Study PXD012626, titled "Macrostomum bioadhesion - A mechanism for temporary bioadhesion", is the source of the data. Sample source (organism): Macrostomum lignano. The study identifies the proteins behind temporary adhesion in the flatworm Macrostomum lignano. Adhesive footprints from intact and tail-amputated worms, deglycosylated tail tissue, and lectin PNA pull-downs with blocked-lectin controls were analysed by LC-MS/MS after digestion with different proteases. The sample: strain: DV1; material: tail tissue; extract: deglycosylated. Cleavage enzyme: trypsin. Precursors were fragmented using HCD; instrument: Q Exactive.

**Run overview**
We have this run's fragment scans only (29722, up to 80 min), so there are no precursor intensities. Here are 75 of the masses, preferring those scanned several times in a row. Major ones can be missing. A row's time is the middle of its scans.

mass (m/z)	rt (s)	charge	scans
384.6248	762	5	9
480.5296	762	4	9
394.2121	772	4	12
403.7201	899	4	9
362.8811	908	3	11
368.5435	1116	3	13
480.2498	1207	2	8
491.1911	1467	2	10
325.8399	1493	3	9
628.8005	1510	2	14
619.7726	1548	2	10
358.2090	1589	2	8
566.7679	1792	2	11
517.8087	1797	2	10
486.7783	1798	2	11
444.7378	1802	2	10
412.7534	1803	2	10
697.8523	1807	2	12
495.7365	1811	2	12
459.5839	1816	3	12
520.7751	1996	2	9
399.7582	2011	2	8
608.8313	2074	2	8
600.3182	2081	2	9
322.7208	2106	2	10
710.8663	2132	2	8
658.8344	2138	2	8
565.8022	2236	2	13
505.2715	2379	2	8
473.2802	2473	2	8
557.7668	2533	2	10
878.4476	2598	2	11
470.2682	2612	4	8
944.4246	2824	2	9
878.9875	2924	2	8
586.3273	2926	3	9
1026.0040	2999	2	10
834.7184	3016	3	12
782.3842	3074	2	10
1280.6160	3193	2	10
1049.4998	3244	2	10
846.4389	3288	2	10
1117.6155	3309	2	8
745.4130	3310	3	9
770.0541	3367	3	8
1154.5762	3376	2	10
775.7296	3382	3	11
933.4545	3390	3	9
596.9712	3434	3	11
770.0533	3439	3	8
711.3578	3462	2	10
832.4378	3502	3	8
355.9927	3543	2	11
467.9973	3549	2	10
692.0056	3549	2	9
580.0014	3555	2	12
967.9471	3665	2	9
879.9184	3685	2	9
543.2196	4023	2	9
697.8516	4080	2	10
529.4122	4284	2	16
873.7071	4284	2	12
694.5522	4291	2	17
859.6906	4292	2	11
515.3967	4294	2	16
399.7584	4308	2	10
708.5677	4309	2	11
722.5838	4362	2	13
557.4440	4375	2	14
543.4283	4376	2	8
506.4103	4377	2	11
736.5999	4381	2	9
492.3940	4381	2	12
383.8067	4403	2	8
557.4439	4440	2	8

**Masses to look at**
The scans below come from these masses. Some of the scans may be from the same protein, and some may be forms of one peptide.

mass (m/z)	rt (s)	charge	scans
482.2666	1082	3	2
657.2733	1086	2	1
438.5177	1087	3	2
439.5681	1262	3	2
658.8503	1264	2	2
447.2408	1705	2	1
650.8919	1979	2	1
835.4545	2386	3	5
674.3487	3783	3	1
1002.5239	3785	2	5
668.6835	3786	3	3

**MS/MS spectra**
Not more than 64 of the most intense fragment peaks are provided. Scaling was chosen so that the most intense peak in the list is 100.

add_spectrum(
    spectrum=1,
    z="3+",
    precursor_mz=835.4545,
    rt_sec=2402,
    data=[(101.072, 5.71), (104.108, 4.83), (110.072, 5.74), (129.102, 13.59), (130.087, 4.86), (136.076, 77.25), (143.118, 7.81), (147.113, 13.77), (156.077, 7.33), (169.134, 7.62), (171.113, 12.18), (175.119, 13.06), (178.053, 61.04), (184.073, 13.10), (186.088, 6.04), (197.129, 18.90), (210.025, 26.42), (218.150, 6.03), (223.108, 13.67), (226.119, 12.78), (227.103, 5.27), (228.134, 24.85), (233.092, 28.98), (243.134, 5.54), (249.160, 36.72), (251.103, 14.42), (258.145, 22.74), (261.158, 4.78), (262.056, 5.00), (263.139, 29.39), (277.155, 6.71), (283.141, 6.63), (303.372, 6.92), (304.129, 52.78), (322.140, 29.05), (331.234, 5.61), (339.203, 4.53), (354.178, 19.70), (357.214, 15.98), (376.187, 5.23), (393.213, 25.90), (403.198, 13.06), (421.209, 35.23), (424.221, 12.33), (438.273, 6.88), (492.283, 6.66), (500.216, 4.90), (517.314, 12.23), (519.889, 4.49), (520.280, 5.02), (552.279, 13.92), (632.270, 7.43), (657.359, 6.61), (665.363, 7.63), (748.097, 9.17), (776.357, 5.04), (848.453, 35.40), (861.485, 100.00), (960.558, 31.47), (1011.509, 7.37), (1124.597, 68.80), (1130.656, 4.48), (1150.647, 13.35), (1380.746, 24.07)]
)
Ion assignments: none
First choice: no peptide assigned

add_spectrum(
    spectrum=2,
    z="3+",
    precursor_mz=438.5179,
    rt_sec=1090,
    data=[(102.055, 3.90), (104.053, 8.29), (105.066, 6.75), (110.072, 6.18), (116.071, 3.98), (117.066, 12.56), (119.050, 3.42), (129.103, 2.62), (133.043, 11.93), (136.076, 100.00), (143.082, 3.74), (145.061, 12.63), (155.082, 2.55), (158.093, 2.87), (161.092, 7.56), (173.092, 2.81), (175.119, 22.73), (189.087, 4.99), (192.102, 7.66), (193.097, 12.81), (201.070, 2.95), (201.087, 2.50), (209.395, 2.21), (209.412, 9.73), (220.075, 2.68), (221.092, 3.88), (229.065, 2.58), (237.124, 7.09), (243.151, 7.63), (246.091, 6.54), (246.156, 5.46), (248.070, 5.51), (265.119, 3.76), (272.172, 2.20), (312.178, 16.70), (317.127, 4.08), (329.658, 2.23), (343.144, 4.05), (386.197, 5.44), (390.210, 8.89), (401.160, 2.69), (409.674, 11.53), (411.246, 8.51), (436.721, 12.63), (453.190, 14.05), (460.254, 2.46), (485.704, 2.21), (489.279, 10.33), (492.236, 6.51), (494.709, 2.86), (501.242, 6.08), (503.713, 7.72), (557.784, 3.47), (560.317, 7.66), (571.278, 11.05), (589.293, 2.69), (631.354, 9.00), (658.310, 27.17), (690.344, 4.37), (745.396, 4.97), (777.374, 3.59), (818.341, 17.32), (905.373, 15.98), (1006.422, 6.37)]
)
Ion assignments: 175.12: y1 +R, 312.18: y2 +H, 411.25: y3 +V, 571.28: y4 +C[Carbamidomethyl], 658.31: y5 +S, 329.66: y5++, 818.34: y6 +C[Carbamidomethyl], 409.67: y6++, 905.37: y7 +S, 453.19: y7++, 1006.42: y8 +T, 503.71: y8++, 145.06: b2 +SG, 158.09: y1-NH3, 401.16: y6-NH3++, 494.71: y8-H2O++, 117.07: a2, 161.09: internal TS-CO, 189.09: internal TS, 193.10: internal GY-CO, 220.08: internal SC[Carbamidomethyl]-CO, 221.09: internal GY, 237.12: internal YT-CO, 248.07: internal SC[Carbamidomethyl], 265.12: internal YT, 110.07: immonium H, 133.04: immonium C(cam), 136.08: immonium Y
First choice: SGYTSC[Carbamidomethyl]SC[Carbamidomethyl]VHR
Probability correct: 99%
From: Fucolectin tachylectin-4 pentraxin-1 domain-containing protein (BOX15_Mlig000828g6, A0A267FPF7)

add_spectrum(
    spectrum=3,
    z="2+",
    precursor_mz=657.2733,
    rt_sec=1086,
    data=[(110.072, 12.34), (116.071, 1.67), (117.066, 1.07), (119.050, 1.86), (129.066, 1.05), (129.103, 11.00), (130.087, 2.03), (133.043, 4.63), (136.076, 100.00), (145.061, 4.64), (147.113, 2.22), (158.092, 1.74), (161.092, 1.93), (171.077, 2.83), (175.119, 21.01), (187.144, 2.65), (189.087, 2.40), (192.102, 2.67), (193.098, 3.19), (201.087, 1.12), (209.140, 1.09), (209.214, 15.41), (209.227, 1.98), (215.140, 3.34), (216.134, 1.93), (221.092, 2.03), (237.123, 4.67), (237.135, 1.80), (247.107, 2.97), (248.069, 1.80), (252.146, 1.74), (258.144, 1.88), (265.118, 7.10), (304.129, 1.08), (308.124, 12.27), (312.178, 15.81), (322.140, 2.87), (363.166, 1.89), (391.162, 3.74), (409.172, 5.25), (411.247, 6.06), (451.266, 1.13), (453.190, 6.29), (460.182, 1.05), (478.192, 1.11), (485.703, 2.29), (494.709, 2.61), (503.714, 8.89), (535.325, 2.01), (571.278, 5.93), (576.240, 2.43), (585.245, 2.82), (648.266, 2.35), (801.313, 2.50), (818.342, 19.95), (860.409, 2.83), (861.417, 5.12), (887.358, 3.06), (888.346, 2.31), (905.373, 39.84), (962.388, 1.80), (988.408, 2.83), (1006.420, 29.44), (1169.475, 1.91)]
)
Same neutral mass as scan 2, in a different charge state and at about the same time. Recurring here: that scan's y2, y3, y4, y6, y7, y7++, y8 and y8++.
Ion assignments: 175.12: y1 +R, 312.18: y2 +H, 411.25: y3 +V, 571.28: y4 +C[Carbamidomethyl], 818.34: y6 +C[Carbamidomethyl]S, 905.37: y7 +S, 453.19: y7++, 1006.42: y8 +T, 503.71: y8++, 1169.48: y9 +Y, 585.25: y9++, 145.06: b2 +SG, 308.12: b3 +Y, 409.17: b4 +T, 158.09: y1-NH3, 801.31: y6-NH3, 887.36: y7-H2O, 888.35: y7-NH3, 988.41: y8-H2O, 494.71: y8-H2O++, 576.24: y9-H2O++, 391.16: b4-H2O, 478.19: b5-H2O, 117.07: a2, 648.27: precursor-H2O++, 161.09: internal TS-CO, 171.08: internal TS-H2O, 189.09: internal TS, 193.10: internal GY-CO, 209.14: internal VH-CO, 221.09: internal GY, 237.12: internal YT-CO, 237.14: internal VH, 247.11: internal YT-H2O, 248.07: internal SC[Carbamidomethyl], 265.12: internal YT, 304.13: internal GYT-H2O, 322.14: internal GYT, 110.07: immonium H, 133.04: immonium C(cam), 136.08: immonium Y
First choice: SGYTSC[Carbamidomethyl]SC[Carbamidomethyl]VHR
Probability correct: 99%
From: Fucolectin tachylectin-4 pentraxin-1 domain-containing protein (BOX15_Mlig000828g6, A0A267FPF7)

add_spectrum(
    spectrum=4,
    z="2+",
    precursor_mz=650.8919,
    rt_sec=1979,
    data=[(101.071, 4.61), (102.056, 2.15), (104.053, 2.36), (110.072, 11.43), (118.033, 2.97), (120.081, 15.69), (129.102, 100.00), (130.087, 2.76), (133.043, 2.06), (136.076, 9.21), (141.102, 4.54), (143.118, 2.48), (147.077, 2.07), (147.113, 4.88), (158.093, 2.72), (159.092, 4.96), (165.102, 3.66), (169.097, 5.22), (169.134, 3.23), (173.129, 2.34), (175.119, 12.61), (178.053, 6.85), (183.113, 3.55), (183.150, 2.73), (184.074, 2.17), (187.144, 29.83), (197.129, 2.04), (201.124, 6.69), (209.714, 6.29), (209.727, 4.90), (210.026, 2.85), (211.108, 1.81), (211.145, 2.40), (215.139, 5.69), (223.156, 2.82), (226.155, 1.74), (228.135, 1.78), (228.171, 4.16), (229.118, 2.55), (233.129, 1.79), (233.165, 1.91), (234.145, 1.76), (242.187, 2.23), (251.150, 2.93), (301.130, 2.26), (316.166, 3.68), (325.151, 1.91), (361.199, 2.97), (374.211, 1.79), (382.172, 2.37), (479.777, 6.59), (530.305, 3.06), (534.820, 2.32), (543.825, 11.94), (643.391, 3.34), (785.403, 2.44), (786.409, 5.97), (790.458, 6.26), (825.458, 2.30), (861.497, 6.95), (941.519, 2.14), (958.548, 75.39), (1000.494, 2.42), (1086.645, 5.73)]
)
Ion assignments: 175.12: y1 +R, 530.31: y4 +QQV, 643.39: y5 +I, 790.46: y6 +F, 861.50: y7 +A, 958.55: y8 +P, 479.78: y8++, 1086.65: y9 +K, 543.83: y9++, 215.14: b2 +TI, 158.09: y1-NH3, 941.52: y8-NH3, 197.13: b2-H2O, 187.14: a2, 141.10: internal PA-CO, 169.10: internal PA, 226.16: internal KP, 228.14: internal QV, 242.19: internal IK, 316.17: internal PAF, 101.07: immonium Q, 120.08: immonium F
First choice: TIKPAFIQQVR
Probability correct: 99%
From: Fucolectin tachylectin-4 pentraxin-1 domain-containing protein (BOX15_Mlig000828g6, A0A267FPF7)

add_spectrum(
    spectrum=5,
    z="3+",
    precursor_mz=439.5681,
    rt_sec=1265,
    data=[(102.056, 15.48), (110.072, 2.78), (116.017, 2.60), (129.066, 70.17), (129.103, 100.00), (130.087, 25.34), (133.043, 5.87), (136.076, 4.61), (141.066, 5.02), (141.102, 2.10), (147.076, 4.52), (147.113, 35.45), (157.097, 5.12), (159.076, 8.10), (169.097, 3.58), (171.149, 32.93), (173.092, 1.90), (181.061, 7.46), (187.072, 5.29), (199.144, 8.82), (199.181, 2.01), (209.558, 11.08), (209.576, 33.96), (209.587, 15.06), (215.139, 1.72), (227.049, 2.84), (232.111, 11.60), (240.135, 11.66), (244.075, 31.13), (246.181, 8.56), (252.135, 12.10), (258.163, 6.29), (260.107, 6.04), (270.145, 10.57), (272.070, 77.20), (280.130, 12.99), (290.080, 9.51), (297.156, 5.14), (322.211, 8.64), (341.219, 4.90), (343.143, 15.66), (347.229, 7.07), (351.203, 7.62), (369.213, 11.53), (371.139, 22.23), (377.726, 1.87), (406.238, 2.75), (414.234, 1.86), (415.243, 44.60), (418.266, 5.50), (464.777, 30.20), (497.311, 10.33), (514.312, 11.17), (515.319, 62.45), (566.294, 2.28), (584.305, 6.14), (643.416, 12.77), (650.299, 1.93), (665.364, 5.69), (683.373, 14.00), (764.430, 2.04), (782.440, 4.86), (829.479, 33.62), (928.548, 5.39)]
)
Ion assignments: 147.11: y1 +K, 246.18: y2 +V, 347.23: y3 +T, 418.27: y4 +A, 515.32: y5 +P, 258.16: y5++, 643.42: y6 +K, 322.21: y6++, 829.48: y8 +GE, 415.24: y8++, 928.55: y9 +V, 464.78: y9++, 514.31: y10++ +V, 290.08: b2 +EC[Carbamidomethyl], 129.10: y1-H2O, 130.09: y1-NH3, 497.31: y5-H2O, 377.73: y7-H2O++, 406.24: y8-H2O++, 272.07: b2-H2O, 371.14: b3-H2O, 102.06: a1, 141.10: internal PA-CO, 157.10: internal VG, 159.08: internal GE-CO, 169.10: internal PA, 171.15: internal VV-CO, 173.09: internal AT, 187.07: internal GE, 199.14: internal VV, 232.11: internal C[Carbamidomethyl]V-CO, 252.14: internal PAT-H2O, 260.11: internal C[Carbamidomethyl]V, 270.15: internal PAT, 369.21: internal PATV, 414.23: internal VGEK, 133.04: immonium C(cam)
First choice: EC[Carbamidomethyl]VVGEKPATVK
Probability correct: 99%
From: 40S ribosomal protein S15 (BOX15_Mlig001018g10, A0A267ENC9)

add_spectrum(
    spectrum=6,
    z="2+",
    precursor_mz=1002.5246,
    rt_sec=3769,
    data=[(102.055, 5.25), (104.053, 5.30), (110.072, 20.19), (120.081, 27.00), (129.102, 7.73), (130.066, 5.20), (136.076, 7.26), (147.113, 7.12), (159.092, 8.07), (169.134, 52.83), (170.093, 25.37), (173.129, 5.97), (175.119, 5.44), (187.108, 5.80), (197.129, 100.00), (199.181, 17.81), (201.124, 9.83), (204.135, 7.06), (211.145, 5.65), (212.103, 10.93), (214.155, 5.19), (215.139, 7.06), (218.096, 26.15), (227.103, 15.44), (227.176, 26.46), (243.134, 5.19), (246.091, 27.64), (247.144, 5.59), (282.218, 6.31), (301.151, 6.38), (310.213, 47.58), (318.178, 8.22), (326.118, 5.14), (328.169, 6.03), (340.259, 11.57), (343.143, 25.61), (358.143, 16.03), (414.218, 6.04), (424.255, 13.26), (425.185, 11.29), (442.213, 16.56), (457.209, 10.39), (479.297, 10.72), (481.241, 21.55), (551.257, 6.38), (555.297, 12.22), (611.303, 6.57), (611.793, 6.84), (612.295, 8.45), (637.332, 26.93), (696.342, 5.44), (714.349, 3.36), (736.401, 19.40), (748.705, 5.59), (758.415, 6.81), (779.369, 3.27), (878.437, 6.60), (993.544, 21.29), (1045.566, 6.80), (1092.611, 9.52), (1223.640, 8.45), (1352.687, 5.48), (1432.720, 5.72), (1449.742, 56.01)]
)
Ion assignments: 147.11: y1 +K, 204.14: y2 +G, 318.18: y3 +N, 481.24: y4 +Y, 637.33: y6 +GV, 736.40: y7 +V, 993.54: y10 +GSI, 1092.61: y11 +V, 1223.64: y12 +M, 1352.69: y13 +E, 1449.74: y14 +P, 246.09: b2 +NM, 343.14: b3 +P, 442.21: b4 +V, 555.30: b5 +L, 129.10: y1-H2O, 187.11: y2-NH3, 301.15: y3-NH3, 1432.72: y14-NH3, 326.12: b3-NH3, 425.19: b4-NH3, 218.10: a2, 414.22: a4, 310.21: internal PVL, 328.17: internal MPV, 358.14: internal PEM, 457.21: internal PEMV, 102.06: immonium E, 104.05: immonium M, 136.08: immonium Y
First choice: NMPVLPEMVGSIVGVYNGK
Probability correct: 99%
From: 40S ribosomal protein S15 (BOX15_Mlig001018g10, A0A267ENC9)

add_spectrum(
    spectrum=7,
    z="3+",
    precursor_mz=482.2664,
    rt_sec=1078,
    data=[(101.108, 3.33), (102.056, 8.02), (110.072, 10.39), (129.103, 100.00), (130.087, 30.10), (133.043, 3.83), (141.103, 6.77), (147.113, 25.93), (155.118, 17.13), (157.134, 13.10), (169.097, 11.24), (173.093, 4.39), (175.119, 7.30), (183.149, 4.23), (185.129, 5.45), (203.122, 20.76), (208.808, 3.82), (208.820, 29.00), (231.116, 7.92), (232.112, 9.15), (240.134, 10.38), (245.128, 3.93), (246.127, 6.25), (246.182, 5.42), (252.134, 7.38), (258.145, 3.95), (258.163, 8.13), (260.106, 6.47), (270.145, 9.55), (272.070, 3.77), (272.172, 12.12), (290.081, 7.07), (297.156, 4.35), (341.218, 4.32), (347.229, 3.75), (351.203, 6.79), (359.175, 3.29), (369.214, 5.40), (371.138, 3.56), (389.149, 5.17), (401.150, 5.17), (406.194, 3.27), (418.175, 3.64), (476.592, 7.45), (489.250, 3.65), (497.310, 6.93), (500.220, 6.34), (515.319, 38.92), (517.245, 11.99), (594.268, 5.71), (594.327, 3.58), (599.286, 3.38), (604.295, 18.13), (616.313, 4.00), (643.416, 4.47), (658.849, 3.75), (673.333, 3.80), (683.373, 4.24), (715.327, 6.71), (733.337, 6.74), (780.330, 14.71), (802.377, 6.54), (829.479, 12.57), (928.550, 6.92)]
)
Compared with scan 5, this peptide measures about 128.09 Da heavier. Recurring here: that scan's y1, y2, y3, y5, y5++, y6, y8 and y9. Shifted by that mass: that scan's b2 to 418.18 (b3 here).
Ion assignments: 147.11: y1 +K, 246.18: y2 +V, 347.23: y3 +T, 515.32: y5 +PA, 258.16: y5++, 643.42: y6 +K, 829.48: y8 +GE, 928.55: y9 +V, 594.33: y11++ +C[Carbamidomethyl]V, 658.85: y12++ +E, 258.15: b2 +KE, 418.18: b3 +C[Carbamidomethyl], 517.25: b4 +V, 616.31: b5 +V, 673.33: b6 +G, 802.38: b7 +E, 129.10: y1-H2O, 130.09: y1-NH3, 497.31: y5-H2O, 240.13: b2-H2O, 401.15: b3-NH3, 500.22: b4-NH3, 599.29: b5-NH3, 101.11: a1, 489.25: a4, 476.59: precursor-NH3+++, 252.13: internal PAT-H2O, 270.15: internal PAT, 359.18: internal C[Carbamidomethyl]VV, 369.21: internal PATV, 371.14: internal EC[Carbamidomethyl]V-H2O, 389.15: internal EC[Carbamidomethyl]V, 102.06: immonium E, 133.04: immonium C(cam)
First choice: KEC[Carbamidomethyl]VVGEKPATVK
Probability correct: 99%
From: 40S ribosomal protein S15 (BOX15_Mlig001018g10, A0A267ENC9)

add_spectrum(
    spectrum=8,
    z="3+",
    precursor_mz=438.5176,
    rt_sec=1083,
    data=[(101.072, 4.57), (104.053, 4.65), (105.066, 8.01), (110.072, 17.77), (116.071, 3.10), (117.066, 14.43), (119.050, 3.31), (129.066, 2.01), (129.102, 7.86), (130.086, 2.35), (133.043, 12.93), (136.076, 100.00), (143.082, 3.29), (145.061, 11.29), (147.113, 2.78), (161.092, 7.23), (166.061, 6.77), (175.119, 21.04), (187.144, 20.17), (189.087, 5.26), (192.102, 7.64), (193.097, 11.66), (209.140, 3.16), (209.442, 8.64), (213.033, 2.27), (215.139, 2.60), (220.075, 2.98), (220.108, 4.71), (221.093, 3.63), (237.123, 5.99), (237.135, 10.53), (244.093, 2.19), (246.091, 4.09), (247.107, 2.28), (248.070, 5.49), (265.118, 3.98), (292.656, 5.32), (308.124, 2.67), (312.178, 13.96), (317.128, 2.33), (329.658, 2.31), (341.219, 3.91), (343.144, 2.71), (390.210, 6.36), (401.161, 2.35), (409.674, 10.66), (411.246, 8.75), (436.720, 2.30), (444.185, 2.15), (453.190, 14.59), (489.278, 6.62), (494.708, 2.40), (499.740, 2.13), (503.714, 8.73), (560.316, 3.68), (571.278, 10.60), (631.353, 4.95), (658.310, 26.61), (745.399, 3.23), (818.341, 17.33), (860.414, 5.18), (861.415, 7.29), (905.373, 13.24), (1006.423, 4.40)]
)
Same precursor as scan 2 and at about the same time. Recurring here: that scan's y5, y5++, y6, y6++, y7, y7++, y8 and y8++.
Ion assignments: 175.12: y1 +R, 312.18: y2 +H, 411.25: y3 +V, 571.28: y4 +C[Carbamidomethyl], 658.31: y5 +S, 329.66: y5++, 818.34: y6 +C[Carbamidomethyl], 409.67: y6++, 905.37: y7 +S, 453.19: y7++, 1006.42: y8 +T, 503.71: y8++, 145.06: b2 +SG, 308.12: b3 +Y, 401.16: y6-NH3++, 444.19: y7-H2O++, 494.71: y8-H2O++, 117.07: a2, 161.09: internal TS-CO, 189.09: internal TS, 193.10: internal GY-CO, 209.14: internal VH-CO, 220.08: internal SC[Carbamidomethyl]-CO, 221.09: internal GY, 237.12: internal YT-CO, 237.14: internal VH, 247.11: internal YT-H2O, 248.07: internal SC[Carbamidomethyl], 265.12: internal YT, 110.07: immonium H, 133.04: immonium C(cam), 136.08: immonium Y
First choice: SGYTSC[Carbamidomethyl]SC[Carbamidomethyl]VHR
Probability correct: 99%
From: Fucolectin tachylectin-4 pentraxin-1 domain-containing protein (BOX15_Mlig000828g6, A0A267FPF7)

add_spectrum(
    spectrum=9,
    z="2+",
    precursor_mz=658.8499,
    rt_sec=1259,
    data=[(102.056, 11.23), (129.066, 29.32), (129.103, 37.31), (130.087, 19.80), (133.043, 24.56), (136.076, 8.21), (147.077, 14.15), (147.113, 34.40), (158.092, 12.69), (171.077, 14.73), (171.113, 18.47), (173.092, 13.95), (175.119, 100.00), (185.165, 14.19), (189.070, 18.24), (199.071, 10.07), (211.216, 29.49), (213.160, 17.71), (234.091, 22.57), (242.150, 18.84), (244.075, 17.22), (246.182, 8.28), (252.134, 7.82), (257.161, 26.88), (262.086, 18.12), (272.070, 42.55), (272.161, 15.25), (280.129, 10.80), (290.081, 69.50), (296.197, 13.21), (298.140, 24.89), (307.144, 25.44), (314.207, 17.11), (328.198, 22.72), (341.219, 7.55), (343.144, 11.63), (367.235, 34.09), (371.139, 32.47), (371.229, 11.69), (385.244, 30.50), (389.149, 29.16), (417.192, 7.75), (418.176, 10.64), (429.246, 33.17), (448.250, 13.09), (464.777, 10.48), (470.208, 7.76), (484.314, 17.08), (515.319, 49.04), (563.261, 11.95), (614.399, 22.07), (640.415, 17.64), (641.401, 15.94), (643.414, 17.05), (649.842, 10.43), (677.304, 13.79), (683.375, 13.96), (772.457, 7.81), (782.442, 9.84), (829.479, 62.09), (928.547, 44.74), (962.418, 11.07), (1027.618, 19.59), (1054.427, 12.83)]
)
The same neutral mass as scan 5, at another charge and at about the same time. Recurring here: that scan's b2, y1, y2, y5, y6, y8, y9 and y9++.
Ion assignments: 147.11: y1 +K, 246.18: y2 +V, 515.32: y5 +PAT, 643.41: y6 +K, 772.46: y7 +E, 829.48: y8 +G, 928.55: y9 +V, 464.78: y9++, 1027.62: y10 +V, 290.08: b2 +EC[Carbamidomethyl], 389.15: b3 +V, 129.10: y1-H2O, 130.09: y1-NH3, 272.07: b2-H2O, 371.14: b3-H2O, 470.21: b4-H2O, 102.06: a1, 262.09: a2, 649.84: precursor-H2O++, 272.16: internal ATV, 133.04: immonium C(cam)
First choice: EC[Carbamidomethyl]VVGEKPATVK
Probability correct: 99%
From: 40S ribosomal protein S15 (BOX15_Mlig001018g10, A0A267ENC9)

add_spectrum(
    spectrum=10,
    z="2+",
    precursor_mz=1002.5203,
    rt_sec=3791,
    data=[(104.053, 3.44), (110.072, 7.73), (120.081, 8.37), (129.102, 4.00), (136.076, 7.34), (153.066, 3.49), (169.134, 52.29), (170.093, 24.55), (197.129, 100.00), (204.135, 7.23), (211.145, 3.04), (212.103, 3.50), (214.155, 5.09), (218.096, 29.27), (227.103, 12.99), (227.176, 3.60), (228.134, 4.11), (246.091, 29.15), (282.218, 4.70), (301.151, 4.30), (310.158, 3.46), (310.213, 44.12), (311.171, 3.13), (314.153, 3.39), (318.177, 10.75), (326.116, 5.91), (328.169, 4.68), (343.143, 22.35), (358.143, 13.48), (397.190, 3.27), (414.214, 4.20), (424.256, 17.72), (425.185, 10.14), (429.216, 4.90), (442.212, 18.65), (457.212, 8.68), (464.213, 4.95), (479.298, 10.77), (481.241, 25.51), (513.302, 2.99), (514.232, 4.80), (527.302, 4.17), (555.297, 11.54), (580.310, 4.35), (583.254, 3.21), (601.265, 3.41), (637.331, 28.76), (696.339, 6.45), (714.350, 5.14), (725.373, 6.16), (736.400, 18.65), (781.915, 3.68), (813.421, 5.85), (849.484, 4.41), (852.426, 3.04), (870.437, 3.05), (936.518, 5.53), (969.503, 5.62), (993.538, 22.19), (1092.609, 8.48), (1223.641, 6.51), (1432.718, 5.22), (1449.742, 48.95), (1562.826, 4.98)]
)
The same precursor as scan 6 and at about the same time. The peaks in common include scan 6's y3, y4, y6, y7, y10, y11, y12 and y14.
Ion assignments: 204.14: y2 +GK, 318.18: y3 +N, 481.24: y4 +Y, 580.31: y5 +V, 637.33: y6 +G, 736.40: y7 +V, 849.48: y8 +I, 936.52: y9 +S, 993.54: y10 +G, 1092.61: y11 +V, 1223.64: y12 +M, 1449.74: y14 +PE, 725.37: y14++, 1562.83: y15 +L, 781.92: y15++, 246.09: b2 +NM, 343.14: b3 +P, 442.21: b4 +V, 555.30: b5 +L, 129.10: y1-H2O, 301.15: y3-NH3, 464.21: y4-NH3, 1432.72: y14-NH3, 326.12: b3-NH3, 425.19: b4-NH3, 218.10: a2, 527.30: a5, 169.13: internal PV-CO, 197.13: internal PV, 211.15: internal LP, 227.10: internal PE, 310.21: internal PVL, 328.17: internal MPV, 358.14: internal PEM, 457.21: internal PEMV, 514.23: internal PEMVG, 601.27: internal PEMVGS, 104.05: immonium M, 136.08: immonium Y
First choice: NMPVLPEMVGSIVGVYNGK
Probability correct: 99%
From: 40S ribosomal protein S15 (BOX15_Mlig001018g10, A0A267ENC9)

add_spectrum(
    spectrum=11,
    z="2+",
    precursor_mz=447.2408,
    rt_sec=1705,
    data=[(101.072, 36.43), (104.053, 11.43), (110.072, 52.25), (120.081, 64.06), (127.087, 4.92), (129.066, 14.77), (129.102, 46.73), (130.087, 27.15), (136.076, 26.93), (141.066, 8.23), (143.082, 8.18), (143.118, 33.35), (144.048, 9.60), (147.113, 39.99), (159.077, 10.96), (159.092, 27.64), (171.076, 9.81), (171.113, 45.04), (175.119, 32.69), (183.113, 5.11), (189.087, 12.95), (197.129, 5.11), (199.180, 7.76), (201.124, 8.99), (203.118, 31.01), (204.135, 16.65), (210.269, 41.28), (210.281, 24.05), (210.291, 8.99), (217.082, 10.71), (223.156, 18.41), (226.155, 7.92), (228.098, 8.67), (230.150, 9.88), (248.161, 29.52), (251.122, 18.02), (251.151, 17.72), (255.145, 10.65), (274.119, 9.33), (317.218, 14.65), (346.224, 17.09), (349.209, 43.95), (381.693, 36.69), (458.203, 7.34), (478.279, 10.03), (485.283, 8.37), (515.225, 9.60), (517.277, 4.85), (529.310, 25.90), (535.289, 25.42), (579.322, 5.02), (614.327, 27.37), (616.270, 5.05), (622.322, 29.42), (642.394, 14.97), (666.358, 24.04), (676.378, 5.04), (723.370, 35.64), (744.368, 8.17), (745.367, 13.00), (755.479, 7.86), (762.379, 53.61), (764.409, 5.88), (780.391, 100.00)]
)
Ion assignments: 147.11: y1 +K, 248.16: y2 +T, 349.21: y3 +T, 535.29: y4 +W, 622.32: y5 +S, 723.37: y6 +T, 780.39: y7 +G, 171.11: b2 +LG, 129.10: y1-H2O, 130.09: y1-NH3, 230.15: y2-H2O, 517.28: y4-H2O, 762.38: y7-H2O, 381.69: y7-H2O++, 143.12: a2, 141.07: internal GT-H2O, 159.08: internal GT, 171.08: internal TS-H2O, 189.09: internal TS, 274.12: internal SW, 159.09: immonium W
First choice: LGTSWTTK
Probability correct: 99%
From: Fucolectin tachylectin-4 pentraxin-1 domain-containing protein (BOX15_Mlig000828g6, A0A267FPF7)

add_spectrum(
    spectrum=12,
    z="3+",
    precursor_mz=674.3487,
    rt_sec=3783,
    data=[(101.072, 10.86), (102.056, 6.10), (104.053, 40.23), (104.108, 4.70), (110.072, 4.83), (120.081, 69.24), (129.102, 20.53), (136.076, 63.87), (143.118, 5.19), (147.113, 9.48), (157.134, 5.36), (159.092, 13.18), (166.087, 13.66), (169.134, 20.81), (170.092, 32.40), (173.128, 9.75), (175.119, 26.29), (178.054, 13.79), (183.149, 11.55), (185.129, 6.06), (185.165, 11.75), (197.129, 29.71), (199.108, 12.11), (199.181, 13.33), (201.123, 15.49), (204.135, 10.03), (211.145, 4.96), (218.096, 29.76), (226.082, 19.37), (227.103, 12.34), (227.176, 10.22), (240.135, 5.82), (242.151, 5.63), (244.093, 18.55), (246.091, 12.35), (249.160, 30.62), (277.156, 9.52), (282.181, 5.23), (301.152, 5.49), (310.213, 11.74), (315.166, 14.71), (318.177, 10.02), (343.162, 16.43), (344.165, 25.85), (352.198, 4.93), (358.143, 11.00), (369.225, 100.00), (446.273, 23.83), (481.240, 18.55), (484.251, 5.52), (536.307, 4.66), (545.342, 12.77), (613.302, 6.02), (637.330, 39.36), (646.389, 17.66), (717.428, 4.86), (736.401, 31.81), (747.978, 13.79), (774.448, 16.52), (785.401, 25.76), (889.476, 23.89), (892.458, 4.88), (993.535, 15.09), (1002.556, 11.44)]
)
Ion assignments: 147.11: y1 +K, 204.14: y2 +G, 318.18: y3 +N, 481.24: y4 +Y, 637.33: y6 +GV, 736.40: y7 +V, 993.54: y10 +GSI, 246.09: b2 +NM, 129.10: y1-H2O, 301.15: y3-NH3, 218.10: a2, 310.21: internal PVL, 536.31: internal PVLPE, 102.06: immonium E, 104.05: immonium M, 136.08: immonium Y
First choice: NMPVLPEM[Oxidation]VGSIVGVYNGK with an M+1 precursor
Probability correct: 60%
Close rivals: NMPVLP[Oxidation]EMVGSIVGVYNGK with an M+1 precursor [15%]; NMP[Oxidation]VLPEMVGSIVGVYNGK with an M+1 precursor [15%]
These differ only in where the modification sits.
From: 40S ribosomal protein S15 (BOX15_Mlig001018g10, A0A267ENC9)

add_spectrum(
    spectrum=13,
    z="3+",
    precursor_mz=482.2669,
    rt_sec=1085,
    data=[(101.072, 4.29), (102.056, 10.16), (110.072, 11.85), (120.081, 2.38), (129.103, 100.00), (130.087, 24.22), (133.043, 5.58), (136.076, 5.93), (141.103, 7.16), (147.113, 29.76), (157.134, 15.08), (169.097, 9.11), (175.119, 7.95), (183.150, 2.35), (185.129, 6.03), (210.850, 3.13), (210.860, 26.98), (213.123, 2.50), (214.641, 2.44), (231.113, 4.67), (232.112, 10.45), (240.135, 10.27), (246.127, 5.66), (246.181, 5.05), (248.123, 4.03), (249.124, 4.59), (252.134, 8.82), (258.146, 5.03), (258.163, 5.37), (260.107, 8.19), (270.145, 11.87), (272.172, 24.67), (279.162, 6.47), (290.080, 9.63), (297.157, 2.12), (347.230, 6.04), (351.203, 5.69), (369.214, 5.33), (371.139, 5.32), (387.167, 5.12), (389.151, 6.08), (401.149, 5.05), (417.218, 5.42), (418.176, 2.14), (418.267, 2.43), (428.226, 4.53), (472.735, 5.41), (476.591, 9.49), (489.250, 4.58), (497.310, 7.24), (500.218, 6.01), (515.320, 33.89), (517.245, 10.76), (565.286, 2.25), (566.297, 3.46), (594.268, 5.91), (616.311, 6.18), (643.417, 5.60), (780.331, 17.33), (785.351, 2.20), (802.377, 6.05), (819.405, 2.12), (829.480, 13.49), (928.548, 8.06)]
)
The same precursor as scan 7 and at about the same time. The peaks in common include scan 7's y1, y2, y3, y5, y5++, y6, y8 and y9.
Ion assignments: 147.11: y1 +K, 246.18: y2 +V, 347.23: y3 +T, 418.27: y4 +A, 515.32: y5 +P, 258.16: y5++, 643.42: y6 +K, 829.48: y8 +GE, 928.55: y9 +V, 258.15: b2 +KE, 418.18: b3 +C[Carbamidomethyl], 517.25: b4 +V, 616.31: b5 +V, 802.38: b7 +GE, 129.10: y1-H2O, 130.09: y1-NH3, 497.31: y5-H2O, 240.14: b2-H2O, 401.15: b3-NH3, 500.22: b4-NH3, 785.35: b7-NH3, 489.25: a4, 476.59: precursor-NH3+++, 252.13: internal PAT-H2O, 270.15: internal PAT, 369.21: internal PATV, 371.14: internal EC[Carbamidomethyl]V-H2O, 389.15: internal EC[Carbamidomethyl]V, 102.06: immonium E, 133.04: immonium C(cam)
First choice: KEC[Carbamidomethyl]VVGEKPATVK
Probability correct: 99%
From: 40S ribosomal protein S15 (BOX15_Mlig001018g10, A0A267ENC9)

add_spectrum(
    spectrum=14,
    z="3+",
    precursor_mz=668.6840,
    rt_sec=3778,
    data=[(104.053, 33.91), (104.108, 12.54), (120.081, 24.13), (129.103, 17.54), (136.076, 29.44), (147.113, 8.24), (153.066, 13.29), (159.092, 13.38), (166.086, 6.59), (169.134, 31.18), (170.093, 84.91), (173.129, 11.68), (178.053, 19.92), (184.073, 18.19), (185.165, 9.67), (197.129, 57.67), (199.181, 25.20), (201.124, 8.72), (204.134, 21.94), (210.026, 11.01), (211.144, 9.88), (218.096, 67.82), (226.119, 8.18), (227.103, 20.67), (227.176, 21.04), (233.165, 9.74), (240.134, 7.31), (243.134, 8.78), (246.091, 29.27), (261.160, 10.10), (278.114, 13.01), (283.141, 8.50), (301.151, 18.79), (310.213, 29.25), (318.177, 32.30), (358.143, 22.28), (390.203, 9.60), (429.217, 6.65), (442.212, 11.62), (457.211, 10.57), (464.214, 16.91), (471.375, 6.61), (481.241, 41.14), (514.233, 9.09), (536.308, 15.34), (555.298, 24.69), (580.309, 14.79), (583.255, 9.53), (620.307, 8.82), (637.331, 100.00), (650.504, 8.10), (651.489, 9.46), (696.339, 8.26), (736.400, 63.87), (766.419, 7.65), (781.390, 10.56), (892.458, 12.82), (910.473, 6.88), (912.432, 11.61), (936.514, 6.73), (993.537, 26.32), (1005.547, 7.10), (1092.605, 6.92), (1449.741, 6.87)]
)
Same neutral mass as scan 10, at another charge and at about the same time. Recurring here: that scan's y4, y5, y6, y7, y9, y10, y11 and y14.
Ion assignments: 147.11: y1 +K, 204.13: y2 +G, 318.18: y3 +N, 481.24: y4 +Y, 580.31: y5 +V, 637.33: y6 +G, 736.40: y7 +V, 936.51: y9 +SI, 993.54: y10 +G, 1092.61: y11 +V, 1449.74: y14 +PEM, 246.09: b2 +NM, 442.21: b4 +PV, 555.30: b5 +L, 781.39: b7 +PE, 912.43: b8 +M, 129.10: y1-H2O, 301.15: y3-NH3, 464.21: y4-NH3, 620.31: y6-NH3, 218.10: a2, 169.13: internal PV-CO, 173.13: internal SI-CO, 197.13: internal PV, 201.12: internal SI, 211.14: internal LP, 227.10: internal PE, 278.11: internal YN, 310.21: internal PVL, 358.14: internal PEM, 457.21: internal PEMV, 514.23: internal PEMVG, 536.31: internal PVLPE, 104.05: immonium M, 136.08: immonium Y
First choice: NMPVLPEMVGSIVGVYNGK
Probability correct: 99%
From: 40S ribosomal protein S15 (BOX15_Mlig001018g10, A0A267ENC9)

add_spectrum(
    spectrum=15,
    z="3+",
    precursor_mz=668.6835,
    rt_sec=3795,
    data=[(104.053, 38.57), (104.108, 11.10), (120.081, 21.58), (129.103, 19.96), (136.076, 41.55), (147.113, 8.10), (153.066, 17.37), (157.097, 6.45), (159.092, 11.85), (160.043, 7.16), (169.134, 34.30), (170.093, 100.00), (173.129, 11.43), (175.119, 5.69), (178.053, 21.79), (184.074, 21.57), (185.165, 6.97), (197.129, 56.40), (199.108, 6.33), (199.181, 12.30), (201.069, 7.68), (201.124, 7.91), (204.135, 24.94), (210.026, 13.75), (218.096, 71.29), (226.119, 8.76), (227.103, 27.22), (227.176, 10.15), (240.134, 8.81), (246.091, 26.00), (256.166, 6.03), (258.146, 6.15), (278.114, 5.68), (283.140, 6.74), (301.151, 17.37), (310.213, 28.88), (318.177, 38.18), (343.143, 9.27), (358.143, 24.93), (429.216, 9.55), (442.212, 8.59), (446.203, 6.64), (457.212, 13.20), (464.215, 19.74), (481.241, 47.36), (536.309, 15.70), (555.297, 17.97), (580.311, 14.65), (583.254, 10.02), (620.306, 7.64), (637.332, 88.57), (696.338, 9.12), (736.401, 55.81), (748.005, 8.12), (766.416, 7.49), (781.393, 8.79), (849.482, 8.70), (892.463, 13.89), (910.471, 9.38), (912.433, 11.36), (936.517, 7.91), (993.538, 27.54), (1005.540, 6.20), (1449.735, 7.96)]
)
Same precursor as scan 14 and at about the same time. Recurring here: that scan's y3, y4, y5, y6, y7, y9, y10 and y14.
Ion assignments: 147.11: y1 +K, 204.14: y2 +G, 318.18: y3 +N, 481.24: y4 +Y, 580.31: y5 +V, 637.33: y6 +G, 736.40: y7 +V, 849.48: y8 +I, 936.52: y9 +S, 993.54: y10 +G, 1449.74: y14, 246.09: b2 +NM, 343.14: b3 +P, 442.21: b4 +V, 555.30: b5 +L, 781.39: b7 +PE, 912.43: b8 +M, 129.10: y1-H2O, 301.15: y3-NH3, 464.22: y4-NH3, 620.31: y6-NH3, 218.10: a2, 157.10: internal VG, 169.13: internal PV-CO, 173.13: internal SI-CO, 197.13: internal PV, 199.11: internal PE-CO, 201.12: internal SI, 227.10: internal PE, 240.13: internal GSI-H2O, 256.17: internal VGV, 258.15: internal GSI, 278.11: internal YN, 310.21: internal PVL, 358.14: internal PEM, 457.21: internal PEMV, 536.31: internal PVLPE, 104.05: immonium M, 136.08: immonium Y
First choice: NMPVLPEMVGSIVGVYNGK
Probability correct: 99%
From: 40S ribosomal protein S15 (BOX15_Mlig001018g10, A0A267ENC9)

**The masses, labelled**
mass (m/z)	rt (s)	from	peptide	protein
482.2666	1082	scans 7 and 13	KEC[Carbamidomethyl]VVGEKPATVK	40S ribosomal protein S15 (A0A267ENC9)
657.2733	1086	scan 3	SGYTSC[Carbamidomethyl]SC[Carbamidomethyl]VHR	Fucolectin tachylectin-4 pentraxin-1 domain-containing protein (A0A267FPF7)
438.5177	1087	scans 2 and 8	SGYTSC[Carbamidomethyl]SC[Carbamidomethyl]VHR	Fucolectin tachylectin-4 pentraxin-1 domain-containing protein (A0A267FPF7)
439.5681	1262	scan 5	EC[Carbamidomethyl]VVGEKPATVK	40S ribosomal protein S15 (A0A267ENC9)
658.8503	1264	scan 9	EC[Carbamidomethyl]VVGEKPATVK	40S ribosomal protein S15 (A0A267ENC9)
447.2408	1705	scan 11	LGTSWTTK	Fucolectin tachylectin-4 pentraxin-1 domain-containing protein (A0A267FPF7)
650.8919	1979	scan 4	TIKPAFIQQVR	Fucolectin tachylectin-4 pentraxin-1 domain-containing protein (A0A267FPF7)
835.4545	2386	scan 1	no label	-
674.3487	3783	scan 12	NMPVLPEM[Oxidation]VGSIVGVYNGK with an M+1 precursor (site uncertain)	40S ribosomal protein S15 (A0A267ENC9)
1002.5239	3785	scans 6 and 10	NMPVLPEMVGSIVGVYNGK	40S ribosomal protein S15 (A0A267ENC9)
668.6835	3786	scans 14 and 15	NMPVLPEMVGSIVGVYNGK	40S ribosomal protein S15 (A0A267ENC9)

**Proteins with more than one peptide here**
- Scans 2, 3, 4, 8 and 11: 3 peptides of Fucolectin tachylectin-4 pentraxin-1 domain-containing protein (BOX15_Mlig000828g6, A0A267FPF7). These scans cover residues 616-626, 754-761 and 807-817 of its 826 residues.
- Scans 5, 6, 7, 9, 10, 12, 13, 14 and 15: 3 peptides of 40S ribosomal protein S15 (BOX15_Mlig001018g10, A0A267ENC9). These scans cover residues 64-76 and 81-99 of its 144 residues.